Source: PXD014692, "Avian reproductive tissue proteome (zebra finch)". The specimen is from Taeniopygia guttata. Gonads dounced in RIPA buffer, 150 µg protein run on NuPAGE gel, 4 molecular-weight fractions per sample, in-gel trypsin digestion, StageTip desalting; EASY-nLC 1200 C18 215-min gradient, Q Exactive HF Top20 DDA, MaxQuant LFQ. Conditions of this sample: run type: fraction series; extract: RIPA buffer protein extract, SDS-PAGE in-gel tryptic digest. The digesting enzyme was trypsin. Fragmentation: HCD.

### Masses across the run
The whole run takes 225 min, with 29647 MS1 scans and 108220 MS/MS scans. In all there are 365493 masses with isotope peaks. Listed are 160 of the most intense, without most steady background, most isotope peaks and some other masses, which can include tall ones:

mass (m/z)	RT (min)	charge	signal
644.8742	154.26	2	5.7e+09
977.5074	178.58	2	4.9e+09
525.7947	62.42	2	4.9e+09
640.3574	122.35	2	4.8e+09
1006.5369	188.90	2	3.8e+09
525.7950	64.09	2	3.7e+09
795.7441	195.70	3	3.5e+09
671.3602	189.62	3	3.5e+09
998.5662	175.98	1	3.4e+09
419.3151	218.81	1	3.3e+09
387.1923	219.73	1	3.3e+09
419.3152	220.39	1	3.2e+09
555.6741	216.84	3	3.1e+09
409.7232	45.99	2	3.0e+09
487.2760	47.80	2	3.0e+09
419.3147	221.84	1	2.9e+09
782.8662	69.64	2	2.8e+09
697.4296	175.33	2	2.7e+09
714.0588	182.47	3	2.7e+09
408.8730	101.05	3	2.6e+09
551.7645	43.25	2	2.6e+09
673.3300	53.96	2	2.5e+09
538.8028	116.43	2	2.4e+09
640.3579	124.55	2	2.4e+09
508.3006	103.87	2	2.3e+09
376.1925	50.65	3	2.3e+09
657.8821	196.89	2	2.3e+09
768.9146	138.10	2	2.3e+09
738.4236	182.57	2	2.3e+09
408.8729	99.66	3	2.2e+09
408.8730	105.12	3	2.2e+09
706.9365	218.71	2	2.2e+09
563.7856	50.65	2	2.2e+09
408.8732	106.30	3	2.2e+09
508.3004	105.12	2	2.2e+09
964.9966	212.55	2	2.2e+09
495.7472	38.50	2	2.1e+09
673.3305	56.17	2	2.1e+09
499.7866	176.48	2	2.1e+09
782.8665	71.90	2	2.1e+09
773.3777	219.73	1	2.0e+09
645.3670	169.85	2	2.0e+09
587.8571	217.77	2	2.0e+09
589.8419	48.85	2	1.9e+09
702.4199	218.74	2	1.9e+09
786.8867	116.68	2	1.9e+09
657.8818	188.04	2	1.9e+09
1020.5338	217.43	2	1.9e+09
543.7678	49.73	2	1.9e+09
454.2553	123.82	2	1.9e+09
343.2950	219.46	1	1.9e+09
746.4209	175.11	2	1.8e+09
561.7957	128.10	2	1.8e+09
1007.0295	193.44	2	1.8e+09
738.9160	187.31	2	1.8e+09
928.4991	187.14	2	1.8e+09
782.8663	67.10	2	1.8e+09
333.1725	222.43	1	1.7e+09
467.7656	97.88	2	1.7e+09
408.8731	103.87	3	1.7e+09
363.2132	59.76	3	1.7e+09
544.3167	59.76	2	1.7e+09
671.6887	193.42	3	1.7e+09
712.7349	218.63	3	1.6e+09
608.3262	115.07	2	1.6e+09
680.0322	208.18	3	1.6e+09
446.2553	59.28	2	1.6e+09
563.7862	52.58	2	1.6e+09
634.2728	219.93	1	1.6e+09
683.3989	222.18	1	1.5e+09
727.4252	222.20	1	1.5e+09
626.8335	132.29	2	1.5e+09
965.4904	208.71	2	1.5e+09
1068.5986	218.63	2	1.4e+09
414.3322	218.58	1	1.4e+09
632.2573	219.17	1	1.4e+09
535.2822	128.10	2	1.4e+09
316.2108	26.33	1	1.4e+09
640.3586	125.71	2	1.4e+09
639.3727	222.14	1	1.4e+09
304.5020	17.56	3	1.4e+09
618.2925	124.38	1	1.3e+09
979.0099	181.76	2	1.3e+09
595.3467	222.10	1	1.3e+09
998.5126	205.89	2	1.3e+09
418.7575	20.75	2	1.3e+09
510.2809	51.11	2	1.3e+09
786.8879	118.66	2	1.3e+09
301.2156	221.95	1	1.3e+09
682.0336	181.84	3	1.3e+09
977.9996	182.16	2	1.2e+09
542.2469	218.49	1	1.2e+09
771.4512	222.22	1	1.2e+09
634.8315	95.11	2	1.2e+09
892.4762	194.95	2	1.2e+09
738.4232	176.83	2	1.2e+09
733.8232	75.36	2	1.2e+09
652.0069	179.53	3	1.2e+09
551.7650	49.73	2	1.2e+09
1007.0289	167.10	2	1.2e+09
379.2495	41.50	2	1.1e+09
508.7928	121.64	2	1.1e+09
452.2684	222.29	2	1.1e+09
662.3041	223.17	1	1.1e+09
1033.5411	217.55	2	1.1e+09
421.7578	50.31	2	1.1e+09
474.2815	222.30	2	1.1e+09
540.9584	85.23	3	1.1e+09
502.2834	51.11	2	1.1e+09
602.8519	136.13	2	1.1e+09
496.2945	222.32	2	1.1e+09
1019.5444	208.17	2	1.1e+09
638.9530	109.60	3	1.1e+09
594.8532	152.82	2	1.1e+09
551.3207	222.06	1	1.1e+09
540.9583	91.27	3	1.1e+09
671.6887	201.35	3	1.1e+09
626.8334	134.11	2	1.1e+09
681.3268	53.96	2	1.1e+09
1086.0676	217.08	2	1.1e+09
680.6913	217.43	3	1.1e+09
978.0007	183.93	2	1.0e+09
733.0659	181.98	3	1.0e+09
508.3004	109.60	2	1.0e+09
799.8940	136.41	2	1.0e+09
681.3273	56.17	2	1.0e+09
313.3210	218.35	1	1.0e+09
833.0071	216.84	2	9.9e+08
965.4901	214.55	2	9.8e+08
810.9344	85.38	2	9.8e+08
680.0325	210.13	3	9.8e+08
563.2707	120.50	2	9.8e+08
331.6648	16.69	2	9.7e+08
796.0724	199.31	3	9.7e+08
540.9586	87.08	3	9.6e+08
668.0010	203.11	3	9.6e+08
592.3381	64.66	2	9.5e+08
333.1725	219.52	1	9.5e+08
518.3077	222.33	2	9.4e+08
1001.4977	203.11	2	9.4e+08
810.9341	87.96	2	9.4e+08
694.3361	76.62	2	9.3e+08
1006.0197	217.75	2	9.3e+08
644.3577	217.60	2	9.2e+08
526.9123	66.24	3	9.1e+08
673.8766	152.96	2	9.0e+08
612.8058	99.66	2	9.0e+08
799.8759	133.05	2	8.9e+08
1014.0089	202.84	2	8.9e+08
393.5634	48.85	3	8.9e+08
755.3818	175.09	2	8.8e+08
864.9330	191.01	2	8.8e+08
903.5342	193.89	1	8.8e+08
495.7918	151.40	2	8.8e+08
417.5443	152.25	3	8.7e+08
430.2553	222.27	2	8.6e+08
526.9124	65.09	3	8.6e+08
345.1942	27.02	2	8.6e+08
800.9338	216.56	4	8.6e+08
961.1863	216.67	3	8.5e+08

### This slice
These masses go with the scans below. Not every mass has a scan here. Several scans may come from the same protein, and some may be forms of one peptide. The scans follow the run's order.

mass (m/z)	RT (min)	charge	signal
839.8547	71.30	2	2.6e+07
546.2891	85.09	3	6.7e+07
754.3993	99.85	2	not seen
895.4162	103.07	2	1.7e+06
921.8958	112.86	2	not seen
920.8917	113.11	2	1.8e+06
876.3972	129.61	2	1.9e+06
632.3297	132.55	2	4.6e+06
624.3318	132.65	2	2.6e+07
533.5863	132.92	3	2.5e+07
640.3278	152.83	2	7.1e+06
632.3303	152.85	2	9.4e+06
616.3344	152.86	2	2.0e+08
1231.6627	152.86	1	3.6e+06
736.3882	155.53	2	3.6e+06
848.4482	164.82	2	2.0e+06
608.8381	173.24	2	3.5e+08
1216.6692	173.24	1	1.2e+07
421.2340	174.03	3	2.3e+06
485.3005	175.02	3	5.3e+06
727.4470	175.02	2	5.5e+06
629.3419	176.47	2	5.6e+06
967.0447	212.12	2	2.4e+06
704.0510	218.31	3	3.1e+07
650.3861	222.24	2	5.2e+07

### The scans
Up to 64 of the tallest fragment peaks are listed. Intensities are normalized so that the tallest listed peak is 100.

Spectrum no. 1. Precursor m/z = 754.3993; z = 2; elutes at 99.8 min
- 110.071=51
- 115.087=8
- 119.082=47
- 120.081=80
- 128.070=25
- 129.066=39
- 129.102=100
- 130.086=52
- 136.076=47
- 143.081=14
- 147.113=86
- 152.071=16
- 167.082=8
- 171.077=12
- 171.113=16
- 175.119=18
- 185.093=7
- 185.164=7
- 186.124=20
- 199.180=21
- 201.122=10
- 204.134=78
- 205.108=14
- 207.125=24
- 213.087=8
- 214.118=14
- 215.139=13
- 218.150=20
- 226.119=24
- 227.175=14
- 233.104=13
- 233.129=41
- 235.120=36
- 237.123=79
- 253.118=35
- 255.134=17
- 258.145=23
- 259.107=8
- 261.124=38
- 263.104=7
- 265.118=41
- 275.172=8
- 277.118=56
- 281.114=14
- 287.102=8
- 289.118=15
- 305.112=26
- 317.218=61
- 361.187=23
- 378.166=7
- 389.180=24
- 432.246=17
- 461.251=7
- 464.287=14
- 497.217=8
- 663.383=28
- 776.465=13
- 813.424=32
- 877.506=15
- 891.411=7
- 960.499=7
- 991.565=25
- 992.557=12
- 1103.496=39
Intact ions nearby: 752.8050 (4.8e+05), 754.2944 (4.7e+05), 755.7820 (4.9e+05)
Peptide candidates:
- AGPYQNTIGAAFVAK (prob. 0.99)
Protein: Ras-related protein Rab-24 (RAB24, A0A674GDP1)
Identified fragments:
120.08,immonium F
129.07,b2+
129.10,y1-H2O+
130.09,y1-NH3+
136.08,immonium Y
147.11,y1+
201.12,y2-NH3+
218.15,y2+
226.12,b3+
317.22,y3+
361.19,a4+
389.18,b4+
464.29,y4+
663.38,y7+
776.47,y8+
877.51,y9+
991.57,y10+

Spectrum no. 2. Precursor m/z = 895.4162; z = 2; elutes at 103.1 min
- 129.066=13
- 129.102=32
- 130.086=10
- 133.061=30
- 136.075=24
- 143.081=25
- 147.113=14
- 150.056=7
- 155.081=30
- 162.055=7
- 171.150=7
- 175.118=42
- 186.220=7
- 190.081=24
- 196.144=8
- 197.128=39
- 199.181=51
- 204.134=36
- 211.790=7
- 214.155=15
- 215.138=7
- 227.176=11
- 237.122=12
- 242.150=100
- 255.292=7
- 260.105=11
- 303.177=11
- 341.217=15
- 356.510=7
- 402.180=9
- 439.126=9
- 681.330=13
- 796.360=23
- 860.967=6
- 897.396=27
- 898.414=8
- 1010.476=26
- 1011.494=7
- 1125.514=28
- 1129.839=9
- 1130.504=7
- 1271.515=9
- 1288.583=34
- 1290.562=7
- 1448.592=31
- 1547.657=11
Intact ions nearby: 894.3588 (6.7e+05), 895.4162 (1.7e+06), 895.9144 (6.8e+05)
Peptide candidates:
- AAVVC[Carbamidomethyl]YDLTDSGSFQR isolated at M+1 (prob. 0.99)
Protein: Ras-related protein Rab-24 (RAB24, A0A674GDP1)
Identified fragments:
136.08,immonium Y
143.08,b2+
175.12,y1+
197.13,internal LT-H2O
214.16,a3+
215.14,internal LT
242.15,b3+
260.11,internal VC[Carbamidomethyl]
303.18,y2+
341.22,b4+
439.13,internal C[Carbamidomethyl]YD
681.33,y6+
796.36,y7+
897.40,y8+
1010.48,y9+
1125.51,y10+
1288.58,y11+
1448.59,y12+
1547.66,y13+

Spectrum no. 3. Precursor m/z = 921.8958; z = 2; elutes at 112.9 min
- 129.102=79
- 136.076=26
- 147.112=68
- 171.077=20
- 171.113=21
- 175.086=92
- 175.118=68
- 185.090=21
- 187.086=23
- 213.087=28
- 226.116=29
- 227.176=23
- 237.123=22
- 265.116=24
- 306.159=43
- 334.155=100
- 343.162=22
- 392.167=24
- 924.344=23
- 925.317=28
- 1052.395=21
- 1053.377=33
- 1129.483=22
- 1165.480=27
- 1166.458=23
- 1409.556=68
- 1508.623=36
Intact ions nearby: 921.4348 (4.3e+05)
Peptide candidates:
- FWVNELQN[Deamidated]C[Carbamidomethyl]EEGC[Carbamidomethyl]R isolated at M+1 (prob. 0.55)
- FWVN[Deamidated]ELQNC[Carbamidomethyl]EEGC[Carbamidomethyl]R isolated at M+1 (prob. 0.25)
- FWVNELQ[Deamidated]NC[Carbamidomethyl]EEGC[Carbamidomethyl]R isolated at M+1 (prob. 0.10)
Protein: Ras-related protein Rab-24 (RAB24, A0A674GDP1)
Identified fragments, assuming the first:
175.12,y1+
306.16,a2+
334.16,b2+
343.16,internal VNE
392.17,y3+
925.32,y7+
1053.38,y8+
1166.46,y9+
1409.56,y11+
1508.62,y12+

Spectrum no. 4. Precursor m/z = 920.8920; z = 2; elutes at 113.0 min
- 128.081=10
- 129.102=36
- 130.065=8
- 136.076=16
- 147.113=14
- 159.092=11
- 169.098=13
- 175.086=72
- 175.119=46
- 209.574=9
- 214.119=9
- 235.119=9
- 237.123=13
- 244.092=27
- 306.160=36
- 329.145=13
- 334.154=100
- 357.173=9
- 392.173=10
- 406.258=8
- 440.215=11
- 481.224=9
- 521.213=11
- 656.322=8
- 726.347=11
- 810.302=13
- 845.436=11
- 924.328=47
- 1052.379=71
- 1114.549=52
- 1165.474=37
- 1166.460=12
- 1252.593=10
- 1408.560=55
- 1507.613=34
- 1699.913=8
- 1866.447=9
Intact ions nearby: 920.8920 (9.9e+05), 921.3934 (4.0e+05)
Peptide candidates:
- FWVNELQNC[Carbamidomethyl]EEGC[Carbamidomethyl]R (prob. 0.99)
Protein: Ras-related protein Rab-24 (RAB24, A0A674GDP1)
Identified fragments:
159.09,immonium W
175.12,y1+
214.12,internal VN
244.09,internal NE
306.16,a2+
334.15,b2+
392.17,y3+
521.21,y4+
924.33,y7+
1052.38,y8+
1165.47,y9+
1408.56,y11+
1507.61,y12+

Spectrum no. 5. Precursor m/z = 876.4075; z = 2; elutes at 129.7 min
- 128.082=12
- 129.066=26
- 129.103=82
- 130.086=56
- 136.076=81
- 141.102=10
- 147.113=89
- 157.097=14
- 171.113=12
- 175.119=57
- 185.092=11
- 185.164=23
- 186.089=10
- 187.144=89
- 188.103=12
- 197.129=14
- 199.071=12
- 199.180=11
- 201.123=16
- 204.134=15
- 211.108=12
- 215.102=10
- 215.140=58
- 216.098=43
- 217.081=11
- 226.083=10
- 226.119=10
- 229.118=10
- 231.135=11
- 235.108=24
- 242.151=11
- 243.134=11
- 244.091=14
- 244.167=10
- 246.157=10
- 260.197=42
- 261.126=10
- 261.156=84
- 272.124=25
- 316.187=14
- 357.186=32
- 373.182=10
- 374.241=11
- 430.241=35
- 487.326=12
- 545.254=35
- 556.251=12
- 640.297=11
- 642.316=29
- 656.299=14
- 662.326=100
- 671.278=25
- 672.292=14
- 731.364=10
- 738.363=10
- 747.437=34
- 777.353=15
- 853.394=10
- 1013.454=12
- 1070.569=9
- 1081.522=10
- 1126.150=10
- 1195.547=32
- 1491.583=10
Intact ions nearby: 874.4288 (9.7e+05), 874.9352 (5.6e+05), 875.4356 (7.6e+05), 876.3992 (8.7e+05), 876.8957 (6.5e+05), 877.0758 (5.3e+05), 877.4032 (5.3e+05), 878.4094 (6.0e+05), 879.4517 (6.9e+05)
Peptide candidates:
- GVDFHDVQDYADEIK isolated at M+1 (prob. 0.99)
Protein: Ras-related protein Rab-24 (RAB24, A0A674GDP1)
Identified fragments:
129.10,a2+
130.09,y1-NH3+
136.08,immonium Y
147.11,y1+
157.10,b2+
260.20,y2+
272.12,b3+
556.25,b5+
671.28,b6+
738.36,y6+
853.39,y7+
1195.55,y10+

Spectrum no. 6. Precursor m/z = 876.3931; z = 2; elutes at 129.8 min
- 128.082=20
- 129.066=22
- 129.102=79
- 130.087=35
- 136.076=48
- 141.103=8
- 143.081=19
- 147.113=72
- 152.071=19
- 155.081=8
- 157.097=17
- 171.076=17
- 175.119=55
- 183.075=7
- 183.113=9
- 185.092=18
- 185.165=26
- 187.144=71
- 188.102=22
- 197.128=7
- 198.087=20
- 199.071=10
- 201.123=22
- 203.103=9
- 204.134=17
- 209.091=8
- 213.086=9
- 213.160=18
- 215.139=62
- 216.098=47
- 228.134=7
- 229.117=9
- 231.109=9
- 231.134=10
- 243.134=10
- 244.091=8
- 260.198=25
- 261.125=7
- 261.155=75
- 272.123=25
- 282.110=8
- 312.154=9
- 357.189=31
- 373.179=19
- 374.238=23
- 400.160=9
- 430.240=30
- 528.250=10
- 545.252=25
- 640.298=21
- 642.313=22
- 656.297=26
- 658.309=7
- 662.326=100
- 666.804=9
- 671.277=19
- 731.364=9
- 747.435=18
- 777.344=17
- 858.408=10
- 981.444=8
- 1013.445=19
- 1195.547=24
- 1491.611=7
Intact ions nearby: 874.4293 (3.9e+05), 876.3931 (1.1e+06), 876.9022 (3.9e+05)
Peptide candidates:
- GVDFHDVQDYADEIK isolated at M+1 (prob. 0.90)
Protein: Ras-related protein Rab-24 (RAB24, A0A674GDP1)
Identified fragments:
129.10,a2+
130.09,y1-NH3+
136.08,immonium Y
147.11,y1+
157.10,b2+
260.20,y2+
272.12,b3+
400.16,internal DFH
666.80,y11++
671.28,b6+
981.44,y8+
1013.45,b9+
1195.55,y10+
1491.61,b13+

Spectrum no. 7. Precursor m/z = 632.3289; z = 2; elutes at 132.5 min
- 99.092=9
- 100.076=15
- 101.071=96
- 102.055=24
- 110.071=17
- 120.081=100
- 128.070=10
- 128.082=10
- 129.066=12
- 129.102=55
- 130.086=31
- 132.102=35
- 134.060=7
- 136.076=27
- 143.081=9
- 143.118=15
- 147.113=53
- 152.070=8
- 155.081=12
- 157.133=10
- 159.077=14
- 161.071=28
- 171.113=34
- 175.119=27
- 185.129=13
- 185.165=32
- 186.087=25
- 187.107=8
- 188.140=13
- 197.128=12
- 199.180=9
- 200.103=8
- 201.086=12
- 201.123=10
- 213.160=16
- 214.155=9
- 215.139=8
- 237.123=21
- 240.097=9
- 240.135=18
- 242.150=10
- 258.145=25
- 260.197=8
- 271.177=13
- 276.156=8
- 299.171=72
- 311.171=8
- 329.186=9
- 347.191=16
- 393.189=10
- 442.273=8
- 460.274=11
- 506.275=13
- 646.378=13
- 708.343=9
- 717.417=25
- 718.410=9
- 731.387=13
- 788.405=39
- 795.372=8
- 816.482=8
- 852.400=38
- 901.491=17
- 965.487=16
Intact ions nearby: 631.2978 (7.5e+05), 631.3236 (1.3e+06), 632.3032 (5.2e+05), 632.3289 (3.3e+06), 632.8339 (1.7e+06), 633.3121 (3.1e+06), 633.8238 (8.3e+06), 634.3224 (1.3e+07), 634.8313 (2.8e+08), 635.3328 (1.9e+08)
Peptide candidates:
- LGQLGSW[Oxidation]LAM[Oxidation]R (prob. 0.90)
Protein: ATP synthase F(0) complex subunit f, mitochondrial (ATP5MF, A0A674G6X8)
Identified fragments:
101.07,immonium Q
143.12,a2+
171.11,b2+
175.12,y1+
271.18,a3+
299.17,b3+
393.19,y3+
442.27,y4-CH4SO+
506.28,y4+
708.34,y5+
731.39,y6-CH4SO+
788.41,y7-CH4SO+
852.40,y7+
901.49,y8-CH4SO+
965.49,y8+

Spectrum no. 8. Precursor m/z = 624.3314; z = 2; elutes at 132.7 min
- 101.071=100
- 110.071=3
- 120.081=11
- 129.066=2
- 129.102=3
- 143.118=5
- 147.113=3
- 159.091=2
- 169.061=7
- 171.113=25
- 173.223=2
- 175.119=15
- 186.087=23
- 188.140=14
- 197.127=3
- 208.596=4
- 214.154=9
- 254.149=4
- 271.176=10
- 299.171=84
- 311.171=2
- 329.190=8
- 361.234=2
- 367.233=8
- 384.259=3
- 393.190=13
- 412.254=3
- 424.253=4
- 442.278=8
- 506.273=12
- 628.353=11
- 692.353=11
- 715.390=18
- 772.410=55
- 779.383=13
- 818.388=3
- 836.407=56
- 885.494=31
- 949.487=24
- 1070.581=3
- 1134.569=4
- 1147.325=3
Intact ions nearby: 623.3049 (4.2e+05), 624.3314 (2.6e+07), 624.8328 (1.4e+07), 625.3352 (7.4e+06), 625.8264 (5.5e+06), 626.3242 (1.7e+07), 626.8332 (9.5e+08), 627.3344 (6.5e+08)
Relative to scan 7, this peptide measures about 15.99 Da lighter. The peaks in common include scan 7's b2+, b3+, y1+, y3+ and y4+. Moved by the same mass: that scan's y5+ to 692.35, y7+ to 836.41, y8+ to 949.49.
Peptide candidates:
- LGQLGSWLAM[Oxidation]R (prob. 0.99)
Protein: ATP synthase F(0) complex subunit f, mitochondrial (ATP5MF, A0A674G6X8)
Identified fragments:
101.07,immonium Q
143.12,a2+
159.09,immonium W
171.11,b2+
175.12,y1+
186.09,internal GQ
271.18,a3+
299.17,b3+
329.19,y3-CH4SO+
384.26,a4+
393.19,y3+
412.25,b4+
442.28,y4-CH4SO+
506.27,y4+
628.35,y5-CH4SO+
692.35,y5+
715.39,y6-CH4SO+
772.41,y7-CH4SO+
779.38,y6+
818.39,y7-H2O+
836.41,y7+
885.49,y8-CH4SO+
949.49,y8+
1134.57,y10+

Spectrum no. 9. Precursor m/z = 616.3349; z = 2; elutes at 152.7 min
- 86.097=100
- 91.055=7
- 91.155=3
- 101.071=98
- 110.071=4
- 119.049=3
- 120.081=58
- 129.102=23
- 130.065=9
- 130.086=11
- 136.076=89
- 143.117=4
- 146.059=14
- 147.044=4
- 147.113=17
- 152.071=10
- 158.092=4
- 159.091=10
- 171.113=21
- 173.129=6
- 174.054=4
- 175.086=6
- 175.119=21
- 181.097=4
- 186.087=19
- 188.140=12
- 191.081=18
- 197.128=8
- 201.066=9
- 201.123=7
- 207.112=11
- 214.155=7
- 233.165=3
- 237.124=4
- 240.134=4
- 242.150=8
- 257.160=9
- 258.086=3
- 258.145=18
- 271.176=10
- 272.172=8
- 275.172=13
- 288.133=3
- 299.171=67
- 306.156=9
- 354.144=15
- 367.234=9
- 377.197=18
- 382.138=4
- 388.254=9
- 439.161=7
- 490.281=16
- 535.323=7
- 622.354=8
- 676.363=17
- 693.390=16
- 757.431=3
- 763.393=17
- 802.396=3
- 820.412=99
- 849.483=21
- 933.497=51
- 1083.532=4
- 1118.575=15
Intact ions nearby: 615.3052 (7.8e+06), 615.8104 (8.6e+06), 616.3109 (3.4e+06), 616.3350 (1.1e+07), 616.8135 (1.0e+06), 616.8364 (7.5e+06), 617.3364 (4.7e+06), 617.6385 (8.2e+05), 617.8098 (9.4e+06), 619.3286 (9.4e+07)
Relative to scan 8, this peptide measures about 15.99 Da lighter. Shared peaks include scan 8's b2+, b3+ and y1+. Moved by the same mass: scan 8's y3+ to 377.20, y4+ to 490.28, y5+ to 676.36, y6+ to 763.39, y7+ to 820.41.
Peptide candidates:
- LGQLGSWLAMR (prob. 0.99)
Protein: ATP synthase F(0) complex subunit f, mitochondrial (ATP5MF, A0A674G6X8)
Identified fragments:
86.10,immonium L/I
101.07,immonium Q
143.12,a2+
158.09,y1-NH3+
159.09,immonium W
171.11,b2+
175.12,y1+
186.09,internal GQ
214.16,internal QL-CO
240.13,internal LGS-H2O
242.15,internal QL
258.15,internal LGS
271.18,a3+
299.17,b3+
306.16,y2+
377.20,y3+
490.28,y4+
676.36,y5+
763.39,y6+
802.40,y7-H2O+
820.41,y7+
933.50,y8+
1118.58,y10+

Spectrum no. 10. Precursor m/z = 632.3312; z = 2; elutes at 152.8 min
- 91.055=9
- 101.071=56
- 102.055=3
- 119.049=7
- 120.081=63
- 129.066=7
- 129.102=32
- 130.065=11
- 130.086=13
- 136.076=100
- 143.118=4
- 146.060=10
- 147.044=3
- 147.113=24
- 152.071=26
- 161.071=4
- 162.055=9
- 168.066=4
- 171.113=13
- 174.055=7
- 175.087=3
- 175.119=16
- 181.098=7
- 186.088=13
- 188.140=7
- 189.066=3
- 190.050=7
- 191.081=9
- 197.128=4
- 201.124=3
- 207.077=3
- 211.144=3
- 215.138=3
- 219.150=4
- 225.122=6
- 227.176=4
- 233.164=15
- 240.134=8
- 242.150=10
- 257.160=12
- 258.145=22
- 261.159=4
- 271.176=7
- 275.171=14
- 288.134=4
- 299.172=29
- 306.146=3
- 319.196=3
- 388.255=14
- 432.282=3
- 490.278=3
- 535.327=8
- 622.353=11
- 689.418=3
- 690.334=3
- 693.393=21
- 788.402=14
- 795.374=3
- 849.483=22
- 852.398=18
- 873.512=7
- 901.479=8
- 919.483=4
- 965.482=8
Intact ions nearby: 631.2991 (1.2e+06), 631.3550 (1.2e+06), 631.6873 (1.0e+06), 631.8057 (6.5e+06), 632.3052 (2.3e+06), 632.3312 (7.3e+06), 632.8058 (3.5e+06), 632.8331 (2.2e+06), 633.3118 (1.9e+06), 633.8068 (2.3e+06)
Peptide candidates:
- LGQLGSW[Oxidation]LAM[Oxidation]R (prob. 0.35)
Protein: ATP synthase F(0) complex subunit f, mitochondrial (ATP5MF, A0A674G6X8), if the peptide is right
Identified fragments:
101.07,immonium Q
143.12,a2+
171.11,b2+
175.12,y1+
271.18,a3+
299.17,b3+
788.40,y7-CH4SO+
795.37,y6+
852.40,y7+
965.48,y8+

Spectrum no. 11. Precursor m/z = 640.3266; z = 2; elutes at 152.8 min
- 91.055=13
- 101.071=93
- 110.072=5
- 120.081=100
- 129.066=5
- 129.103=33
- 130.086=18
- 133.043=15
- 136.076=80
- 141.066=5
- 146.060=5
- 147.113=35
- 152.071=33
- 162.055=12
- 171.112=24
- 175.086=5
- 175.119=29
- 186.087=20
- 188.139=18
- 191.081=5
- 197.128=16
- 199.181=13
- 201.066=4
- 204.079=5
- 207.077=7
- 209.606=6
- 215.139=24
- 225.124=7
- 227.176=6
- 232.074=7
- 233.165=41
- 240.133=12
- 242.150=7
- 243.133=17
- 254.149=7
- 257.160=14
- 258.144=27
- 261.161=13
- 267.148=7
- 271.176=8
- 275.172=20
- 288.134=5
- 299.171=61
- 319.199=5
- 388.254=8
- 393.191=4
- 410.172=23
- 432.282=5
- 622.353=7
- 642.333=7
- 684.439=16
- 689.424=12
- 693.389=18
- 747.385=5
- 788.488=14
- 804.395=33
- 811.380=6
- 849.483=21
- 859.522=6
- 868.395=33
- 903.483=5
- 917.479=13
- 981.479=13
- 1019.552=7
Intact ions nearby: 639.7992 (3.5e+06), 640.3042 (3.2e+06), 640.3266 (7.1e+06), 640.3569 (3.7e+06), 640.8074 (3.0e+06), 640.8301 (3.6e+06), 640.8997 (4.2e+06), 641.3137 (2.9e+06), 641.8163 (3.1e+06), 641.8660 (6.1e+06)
Compared with scan 7, this peptide measures about 16.00 Da heavier. Shared peaks include scan 7's b2+, b3+, y1+ and y3+. Shifted by that mass: scan 7's y7+ to 868.40, y8+ to 981.48.
Peptide candidates:
- LGQLGSW[Dioxidation]LAM[Oxidation]R (prob. 0.85)
Protein: ATP synthase F(0) complex subunit f, mitochondrial (ATP5MF, A0A674G6X8)
Identified fragments:
101.07,immonium Q
171.11,b2+
175.12,y1+
271.18,a3+
299.17,b3+
393.19,y3+
804.40,y7-CH4SO+
811.38,y6+
868.40,y7+
917.48,y8-CH4SO+
981.48,y8+

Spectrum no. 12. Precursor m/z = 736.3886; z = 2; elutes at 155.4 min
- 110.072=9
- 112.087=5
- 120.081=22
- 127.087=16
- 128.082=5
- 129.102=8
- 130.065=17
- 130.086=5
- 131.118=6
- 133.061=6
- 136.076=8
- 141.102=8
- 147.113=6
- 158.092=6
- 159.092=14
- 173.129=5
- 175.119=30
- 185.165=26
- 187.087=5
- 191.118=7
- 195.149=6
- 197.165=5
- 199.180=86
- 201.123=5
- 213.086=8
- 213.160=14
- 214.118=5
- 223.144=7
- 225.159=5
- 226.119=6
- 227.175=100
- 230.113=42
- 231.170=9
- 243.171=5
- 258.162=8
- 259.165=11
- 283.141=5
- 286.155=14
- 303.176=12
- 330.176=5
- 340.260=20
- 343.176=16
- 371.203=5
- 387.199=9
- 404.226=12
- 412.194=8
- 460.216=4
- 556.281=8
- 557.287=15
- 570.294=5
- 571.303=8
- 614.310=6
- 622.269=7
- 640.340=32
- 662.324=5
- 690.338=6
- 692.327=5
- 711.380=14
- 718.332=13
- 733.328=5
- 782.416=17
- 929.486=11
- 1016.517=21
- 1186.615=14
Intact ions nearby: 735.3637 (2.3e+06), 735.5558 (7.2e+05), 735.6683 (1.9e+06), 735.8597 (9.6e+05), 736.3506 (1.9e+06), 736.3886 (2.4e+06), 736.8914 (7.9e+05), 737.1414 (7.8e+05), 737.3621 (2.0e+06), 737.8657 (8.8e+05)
Peptide candidates:
- VWGLSFAAPPEAAR (prob. 0.99)
Protein: WH1 domain-containing protein (A0A674GB66)
Identified fragments:
112.09,immonium R-NH3
120.08,immonium F
158.09,y1-NH3+
159.09,immonium W
175.12,y1+
258.16,a2+
286.16,b2+
343.18,b3+
387.20,internal FAAP
640.34,y6+
711.38,y7+
782.42,y8+
929.49,b9+
1016.52,y10+
1186.62,y12+

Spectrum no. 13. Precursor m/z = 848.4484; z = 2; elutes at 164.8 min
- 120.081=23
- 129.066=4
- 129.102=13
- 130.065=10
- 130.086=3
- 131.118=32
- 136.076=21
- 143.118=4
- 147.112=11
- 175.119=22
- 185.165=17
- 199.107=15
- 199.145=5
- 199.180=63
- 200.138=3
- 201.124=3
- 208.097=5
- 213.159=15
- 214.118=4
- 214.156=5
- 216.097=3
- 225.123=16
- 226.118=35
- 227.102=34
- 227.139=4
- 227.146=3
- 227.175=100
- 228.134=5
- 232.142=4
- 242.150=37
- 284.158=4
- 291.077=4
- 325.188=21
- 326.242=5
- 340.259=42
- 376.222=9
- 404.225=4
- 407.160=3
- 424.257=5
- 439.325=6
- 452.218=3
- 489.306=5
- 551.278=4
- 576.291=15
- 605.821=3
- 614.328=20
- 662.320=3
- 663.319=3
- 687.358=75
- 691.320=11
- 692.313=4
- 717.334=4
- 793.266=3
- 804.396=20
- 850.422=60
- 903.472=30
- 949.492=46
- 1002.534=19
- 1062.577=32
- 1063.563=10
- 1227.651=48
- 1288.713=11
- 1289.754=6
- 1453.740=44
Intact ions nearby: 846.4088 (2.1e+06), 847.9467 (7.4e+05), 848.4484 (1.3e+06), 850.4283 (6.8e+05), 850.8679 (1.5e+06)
Peptide candidates:
- LQPEPQVVLDC[Carbamidomethyl]ALGR isolated at M+1 (prob. 0.99)
Protein: WH1 domain-containing protein (A0A674GB66)
Identified fragments:
175.12,y1+
214.16,a2+
225.12,b2-NH3+
232.14,y2+
242.15,b2+
325.19,internal PQV
424.26,internal PQVV
551.28,internal PEPQV
576.29,y5+
605.82,y11-NH3++
614.33,y11++
691.32,y6+
804.40,y7+
903.47,y8+
1002.53,y9+
1227.65,y11+
1453.74,y13+

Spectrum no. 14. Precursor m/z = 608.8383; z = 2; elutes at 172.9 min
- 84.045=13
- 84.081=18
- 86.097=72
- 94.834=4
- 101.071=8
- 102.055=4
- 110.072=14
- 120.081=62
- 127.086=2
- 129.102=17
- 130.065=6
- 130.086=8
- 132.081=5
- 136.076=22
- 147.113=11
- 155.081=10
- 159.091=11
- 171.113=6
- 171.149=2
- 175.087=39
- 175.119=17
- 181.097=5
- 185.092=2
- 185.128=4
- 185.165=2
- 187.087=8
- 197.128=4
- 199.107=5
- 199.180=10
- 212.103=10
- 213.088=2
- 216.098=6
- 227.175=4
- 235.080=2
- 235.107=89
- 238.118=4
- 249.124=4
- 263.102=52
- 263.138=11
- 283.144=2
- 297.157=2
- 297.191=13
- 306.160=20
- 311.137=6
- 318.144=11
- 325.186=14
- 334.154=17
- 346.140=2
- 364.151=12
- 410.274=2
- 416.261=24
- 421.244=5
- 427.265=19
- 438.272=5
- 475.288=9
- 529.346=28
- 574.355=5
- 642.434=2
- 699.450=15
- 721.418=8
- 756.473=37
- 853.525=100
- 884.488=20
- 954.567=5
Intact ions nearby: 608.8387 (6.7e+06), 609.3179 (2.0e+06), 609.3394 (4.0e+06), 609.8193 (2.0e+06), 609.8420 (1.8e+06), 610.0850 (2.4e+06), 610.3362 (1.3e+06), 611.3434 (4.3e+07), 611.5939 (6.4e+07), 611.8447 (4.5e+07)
Peptide candidates:
- DFTPGGILGAIR (prob. 0.99)
Protein: ATP synthase F(0) complex subunit f, mitochondrial (ATP5MF, A0A674G6X8)
Identified fragments:
86.10,immonium L/I
120.08,immonium F
127.09,internal PG-CO
155.08,internal PG
171.11,internal GI
175.12,y1+
181.10,internal TP-H2O
185.13,internal AI
199.11,internal TP
199.18,internal IL-CO
212.10,internal PGG
227.18,internal IL
235.11,a2+
249.12,internal FT
263.10,b2+
325.19,internal PGGI
346.14,b3-H2O+
364.15,b3+
416.26,y4+
427.27,y9++
438.27,internal PGGIL
529.35,y5+
642.43,y6+
699.45,y7+
756.47,y8+
853.53,y9+
954.57,y10+

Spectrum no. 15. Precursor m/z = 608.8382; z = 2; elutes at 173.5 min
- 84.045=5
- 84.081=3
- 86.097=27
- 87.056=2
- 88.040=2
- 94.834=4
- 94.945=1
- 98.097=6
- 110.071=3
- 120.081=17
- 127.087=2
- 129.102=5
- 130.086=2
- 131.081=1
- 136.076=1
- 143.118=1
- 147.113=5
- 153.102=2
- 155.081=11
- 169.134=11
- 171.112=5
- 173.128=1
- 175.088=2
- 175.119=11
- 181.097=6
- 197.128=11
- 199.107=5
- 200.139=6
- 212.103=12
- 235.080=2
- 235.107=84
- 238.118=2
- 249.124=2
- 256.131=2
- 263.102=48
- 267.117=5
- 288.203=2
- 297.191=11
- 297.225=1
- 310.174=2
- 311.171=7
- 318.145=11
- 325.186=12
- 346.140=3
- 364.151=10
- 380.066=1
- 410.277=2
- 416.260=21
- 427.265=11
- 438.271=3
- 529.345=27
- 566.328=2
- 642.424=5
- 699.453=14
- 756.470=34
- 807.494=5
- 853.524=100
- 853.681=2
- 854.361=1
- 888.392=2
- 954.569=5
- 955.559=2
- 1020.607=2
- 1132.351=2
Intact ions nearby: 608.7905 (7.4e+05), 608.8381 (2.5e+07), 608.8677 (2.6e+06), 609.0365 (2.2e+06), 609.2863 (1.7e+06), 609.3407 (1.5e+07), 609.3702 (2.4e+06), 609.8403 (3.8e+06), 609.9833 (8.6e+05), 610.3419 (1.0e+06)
Same precursor as scan 14. Shared peaks include that scan's y4+, y5+, y6+, y7+, y8+, y9+, y9++ and y10+.
Peptide candidates:
- DFTPGGILGAIR (prob. 0.99)
Protein: ATP synthase F(0) complex subunit f, mitochondrial (ATP5MF, A0A674G6X8)
Identified fragments:
86.10,immonium L/I
88.04,a1+
120.08,immonium F
127.09,internal PG-CO
143.12,internal GI-CO
155.08,internal PG
171.11,internal GI
175.12,y1+
181.10,internal TP-H2O
199.11,internal TP
212.10,internal PGG
235.11,a2+
238.12,internal TPG-H2O
249.12,internal FT
256.13,internal TPG
263.10,b2+
288.20,y2+
325.19,internal PGGI
346.14,b3-H2O+
364.15,b3+
416.26,y4+
427.27,y9++
438.27,internal PGGIL
529.35,y5+
642.42,y6+
699.45,y7+
756.47,y8+
853.52,y9+
954.57,y10+

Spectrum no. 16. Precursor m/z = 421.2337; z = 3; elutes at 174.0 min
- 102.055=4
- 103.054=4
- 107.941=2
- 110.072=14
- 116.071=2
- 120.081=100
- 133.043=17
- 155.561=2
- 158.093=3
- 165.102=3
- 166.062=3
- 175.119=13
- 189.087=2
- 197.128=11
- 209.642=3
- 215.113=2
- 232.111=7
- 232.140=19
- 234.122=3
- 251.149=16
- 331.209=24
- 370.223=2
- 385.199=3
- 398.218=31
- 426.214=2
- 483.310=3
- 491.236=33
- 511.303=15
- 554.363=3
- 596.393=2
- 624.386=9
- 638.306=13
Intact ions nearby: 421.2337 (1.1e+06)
Peptide candidates:
- IHFLIFC[Carbamidomethyl]VGR (prob. 0.99)
Protein: Prostaglandin E synthase (PTGES, A0A674GS13)
Identified fragments:
110.07,immonium H
120.08,immonium F
133.04,immonium C(cam)
158.09,y1-NH3+
175.12,y1+
215.11,y2-NH3+
232.14,y2+
251.15,b2+
331.21,y3+
370.22,a3+
398.22,b3+
483.31,a4+
491.24,y4+
511.30,b4+
596.39,a5+
624.39,b5+
638.31,y5+

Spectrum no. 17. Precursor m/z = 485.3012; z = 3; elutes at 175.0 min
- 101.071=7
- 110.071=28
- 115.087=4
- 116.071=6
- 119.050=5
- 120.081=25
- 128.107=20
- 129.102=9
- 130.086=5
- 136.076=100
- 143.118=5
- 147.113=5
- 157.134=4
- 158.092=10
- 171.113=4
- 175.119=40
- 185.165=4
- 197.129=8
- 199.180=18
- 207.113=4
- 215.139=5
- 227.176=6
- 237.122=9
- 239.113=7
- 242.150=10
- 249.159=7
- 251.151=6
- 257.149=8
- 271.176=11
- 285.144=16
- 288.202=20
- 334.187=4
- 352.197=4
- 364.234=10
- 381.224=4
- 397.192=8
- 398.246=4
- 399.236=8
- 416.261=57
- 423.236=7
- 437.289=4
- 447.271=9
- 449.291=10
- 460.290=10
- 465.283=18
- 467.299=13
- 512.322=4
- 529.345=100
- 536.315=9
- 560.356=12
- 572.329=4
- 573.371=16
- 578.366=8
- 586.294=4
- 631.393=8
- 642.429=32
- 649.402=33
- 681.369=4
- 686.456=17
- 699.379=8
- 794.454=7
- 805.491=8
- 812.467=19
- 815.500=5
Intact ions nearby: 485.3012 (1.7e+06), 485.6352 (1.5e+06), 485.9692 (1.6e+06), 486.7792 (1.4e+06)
Peptide candidates:
- IIHTIAYLLQLR (prob. 0.99)
Protein: Prostaglandin E synthase (PTGES, A0A674GS13)
Identified fragments:
101.07,immonium Q
110.07,immonium H
136.08,immonium Y
158.09,y1-NH3+
175.12,y1+
197.13,internal TI-H2O
199.18,a2+
215.14,internal TI
227.18,b2+
239.11,internal HT
242.15,internal LQ
251.15,internal IH
271.18,y2-NH3+
288.20,y2+
334.19,internal IHT-H2O
352.20,internal IHT
364.23,b3+
399.24,y3-NH3+
416.26,y3+
423.24,internal HTIA
437.29,a4+
447.27,b4-H2O+
465.28,b4+
512.32,y4-NH3+
529.35,y4+
560.36,b5-H2O+
578.37,b5+
631.39,b6-H2O+
642.43,y5+
649.40,b6+
794.45,b7-H2O+
805.49,y6+
812.47,b7+

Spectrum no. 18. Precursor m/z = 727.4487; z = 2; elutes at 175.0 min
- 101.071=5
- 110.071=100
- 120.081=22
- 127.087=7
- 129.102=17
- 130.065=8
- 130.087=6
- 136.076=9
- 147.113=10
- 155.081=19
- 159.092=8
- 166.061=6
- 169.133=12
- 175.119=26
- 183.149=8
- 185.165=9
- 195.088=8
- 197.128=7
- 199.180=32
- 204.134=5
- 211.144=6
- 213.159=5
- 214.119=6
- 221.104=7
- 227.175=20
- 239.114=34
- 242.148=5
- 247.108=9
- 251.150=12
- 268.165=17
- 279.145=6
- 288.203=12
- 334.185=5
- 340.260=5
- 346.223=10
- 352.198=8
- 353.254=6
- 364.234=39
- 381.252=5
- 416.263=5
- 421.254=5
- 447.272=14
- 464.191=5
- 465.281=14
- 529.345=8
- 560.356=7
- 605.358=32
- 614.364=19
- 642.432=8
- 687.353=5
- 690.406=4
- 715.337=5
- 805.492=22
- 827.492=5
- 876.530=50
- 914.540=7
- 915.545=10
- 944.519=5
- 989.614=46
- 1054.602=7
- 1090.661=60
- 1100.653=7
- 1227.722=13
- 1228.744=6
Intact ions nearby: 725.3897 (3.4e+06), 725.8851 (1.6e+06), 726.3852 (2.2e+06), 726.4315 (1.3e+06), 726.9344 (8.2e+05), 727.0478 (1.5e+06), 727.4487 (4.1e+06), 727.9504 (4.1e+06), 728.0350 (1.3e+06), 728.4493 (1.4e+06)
Same neutral mass as scan 17, at another charge and at about the same time. The peaks in common include scan 17's b3+, b4+, y1+, y2+, y3+, y4+, y5+ and y6+.
Peptide candidates:
- IIHTIAYLLQLR (prob. 0.99)
Protein: Prostaglandin E synthase (PTGES, A0A674GS13)
Identified fragments:
101.07,immonium Q
110.07,immonium H
136.08,immonium Y
175.12,y1+
199.18,a2+
221.10,internal HT-H2O
227.18,b2+
239.11,internal HT
242.15,internal LQ
251.15,internal IH
288.20,y2+
334.19,internal IHT-H2O
346.22,b3-H2O+
352.20,internal IHT
364.23,b3+
416.26,y3+
447.27,b4-H2O+
465.28,b4+
529.35,y4+
560.36,b5-H2O+
605.36,y10-H2O++
614.36,y10++
642.43,y5+
805.49,y6+
876.53,y7+
989.61,y8+
1090.66,y9+
1227.72,y10+

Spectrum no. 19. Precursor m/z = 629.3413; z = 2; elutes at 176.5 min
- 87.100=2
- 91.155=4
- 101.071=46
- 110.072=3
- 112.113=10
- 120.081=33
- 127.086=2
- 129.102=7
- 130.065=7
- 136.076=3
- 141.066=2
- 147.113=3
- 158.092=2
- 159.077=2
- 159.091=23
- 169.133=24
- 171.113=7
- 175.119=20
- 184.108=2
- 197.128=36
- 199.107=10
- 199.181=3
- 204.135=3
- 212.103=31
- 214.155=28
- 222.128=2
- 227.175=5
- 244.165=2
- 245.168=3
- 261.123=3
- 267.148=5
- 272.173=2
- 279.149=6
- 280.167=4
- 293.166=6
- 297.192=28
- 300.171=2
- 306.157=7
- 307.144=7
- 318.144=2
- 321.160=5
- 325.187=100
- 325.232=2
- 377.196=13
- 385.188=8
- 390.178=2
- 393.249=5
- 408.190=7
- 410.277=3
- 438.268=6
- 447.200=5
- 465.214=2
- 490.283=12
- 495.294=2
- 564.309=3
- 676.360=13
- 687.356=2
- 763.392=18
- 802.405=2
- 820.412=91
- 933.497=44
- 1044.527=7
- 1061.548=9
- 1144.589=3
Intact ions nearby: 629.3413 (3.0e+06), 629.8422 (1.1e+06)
Compared with scan 9, the neutral mass is about 26.01 Da heavier. The peaks in common include scan 9's y1+, y2+, y3+, y4+, y5+, y6+, y7+ and y8+. Shifted by that mass: scan 9's b2+ to 197.13, b3+ to 325.19.
Peptide candidates:
- [Delta:H(2)C(2)]-LGQLGSWLAMR (prob. 0.85)
Protein: ATP synthase F(0) complex subunit f, mitochondrial (ATP5MF, A0A674G6X8)
Identified fragments:
101.07,immonium Q
112.11,a1+
158.09,y1-NH3+
159.09,immonium W
169.13,a2+
171.11,internal LG
175.12,y1+
197.13,b2+
272.17,internal WL-CO
297.19,a3+
300.17,internal WL
306.16,y2+
325.19,b3+
377.20,y3+
410.28,a4+
438.27,b4+
490.28,y4+
495.29,b5+
564.31,b6-H2O+
676.36,y5+
763.39,y6+
802.41,y7-H2O+
820.41,y7+
933.50,y8+
1044.53,y9-NH3+
1061.55,y9+

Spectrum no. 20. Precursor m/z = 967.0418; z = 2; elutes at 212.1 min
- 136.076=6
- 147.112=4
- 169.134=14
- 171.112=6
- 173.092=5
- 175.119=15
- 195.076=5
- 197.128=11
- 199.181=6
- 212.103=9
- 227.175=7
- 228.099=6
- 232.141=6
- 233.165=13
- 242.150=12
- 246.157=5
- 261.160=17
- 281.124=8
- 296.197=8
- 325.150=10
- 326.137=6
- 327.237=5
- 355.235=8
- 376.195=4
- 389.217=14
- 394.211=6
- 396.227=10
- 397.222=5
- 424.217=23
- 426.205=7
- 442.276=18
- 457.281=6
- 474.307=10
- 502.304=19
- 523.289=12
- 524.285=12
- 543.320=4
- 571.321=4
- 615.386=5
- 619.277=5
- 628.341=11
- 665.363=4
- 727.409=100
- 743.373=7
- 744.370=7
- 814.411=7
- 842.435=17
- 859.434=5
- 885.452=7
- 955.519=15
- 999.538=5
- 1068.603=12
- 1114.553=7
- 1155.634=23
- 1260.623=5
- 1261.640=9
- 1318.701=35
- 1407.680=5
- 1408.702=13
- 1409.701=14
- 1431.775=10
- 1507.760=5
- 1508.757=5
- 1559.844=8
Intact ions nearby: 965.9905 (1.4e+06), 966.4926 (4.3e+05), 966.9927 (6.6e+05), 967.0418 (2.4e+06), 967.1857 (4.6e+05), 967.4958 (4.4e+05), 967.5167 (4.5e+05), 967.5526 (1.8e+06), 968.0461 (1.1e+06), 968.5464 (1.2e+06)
Peptide candidates:
- LFLGAIYSLLDPSPTVAR (prob. 0.99)
Protein: Prostaglandin E synthase (PTGES, A0A674GS13)
Identified fragments:
136.08,immonium Y
171.11,internal LG
175.12,y1+
199.18,internal LL-CO
227.18,internal LL
233.17,a2+
242.15,internal LGA
246.16,y2+
261.16,b2+
355.24,internal LGAI
389.22,internal FLGA
474.31,a5+
502.30,b5+
543.32,y5+
615.39,b6+
727.41,y7+
842.44,y8+
955.52,y9+
1068.60,y10+
1155.63,y11+
1318.70,y12+
1431.78,y13+
1559.84,y15+

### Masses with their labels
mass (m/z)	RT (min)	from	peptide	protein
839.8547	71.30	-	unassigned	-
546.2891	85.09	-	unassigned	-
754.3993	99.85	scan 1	AGPYQNTIGAAFVAK	RAB24
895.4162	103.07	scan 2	AAVVC[Carbamidomethyl]YDLTDSGSFQR isolated at M+1	RAB24
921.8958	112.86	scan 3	FWVNELQN[Deamidated]C[Carbamidomethyl]EEGC[Carbamidomethyl]R isolated at M+1 (uncertain)	RAB24
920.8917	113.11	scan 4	FWVNELQNC[Carbamidomethyl]EEGC[Carbamidomethyl]R	RAB24
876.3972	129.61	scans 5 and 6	GVDFHDVQDYADEIK isolated at M+1	RAB24
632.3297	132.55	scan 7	LGQLGSW[Oxidation]LAM[Oxidation]R	ATP5MF
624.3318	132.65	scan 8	LGQLGSWLAM[Oxidation]R	ATP5MF
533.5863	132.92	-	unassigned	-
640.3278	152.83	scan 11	LGQLGSW[Dioxidation]LAM[Oxidation]R	ATP5MF
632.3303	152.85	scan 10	LGQLGSW[Oxidation]LAM[Oxidation]R (only a guess)	ATP5MF, if the peptide is right
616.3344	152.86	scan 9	LGQLGSWLAMR	ATP5MF
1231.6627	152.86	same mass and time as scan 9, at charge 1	LGQLGSWLAMR	ATP5MF
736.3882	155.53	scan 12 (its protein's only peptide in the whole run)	VWGLSFAAPPEAAR	WH1 domain-containing protein (A0A674GB66) (rests on one peptide)
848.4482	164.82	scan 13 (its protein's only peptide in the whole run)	LQPEPQVVLDC[Carbamidomethyl]ALGR isolated at M+1	WH1 domain-containing protein (A0A674GB66) (rests on one peptide)
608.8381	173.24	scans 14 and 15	DFTPGGILGAIR	ATP5MF
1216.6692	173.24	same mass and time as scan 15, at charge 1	DFTPGGILGAIR	ATP5MF
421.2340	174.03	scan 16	IHFLIFC[Carbamidomethyl]VGR	PTGES
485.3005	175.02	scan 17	IIHTIAYLLQLR	PTGES
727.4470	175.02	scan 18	IIHTIAYLLQLR	PTGES
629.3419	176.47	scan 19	[Delta:H(2)C(2)]-LGQLGSWLAMR	ATP5MF
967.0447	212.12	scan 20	LFLGAIYSLLDPSPTVAR	PTGES
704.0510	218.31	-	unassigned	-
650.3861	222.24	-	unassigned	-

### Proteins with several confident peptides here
- Scans 1, 2, 3, 4, 5 and 6: 4 peptides of Ras-related protein Rab-24 (RAB24, A0A674GDP1). These scans cover residues 93-107, 142-157, 160-173 and 192-206 of its 262 residues.
- Scans 7, 8, 9, 11, 14, 15 and 19: 2 peptides of ATP synthase F(0) complex subunit f, mitochondrial (ATP5MF, A0A674G6X8). These scans cover residues 49-71 of its 120 residues. Scan 10 may belong here too.
- Scans 12 and 13: 2 peptides of WH1 domain-containing protein (A0A674GB66). These scans cover residues 54-68 and 88-101 of its 161 residues.
- Scans 16, 17, 18 and 20: 3 peptides of Prostaglandin E synthase (PTGES, A0A674GS13). These scans cover residues 151-190 of its 220 residues.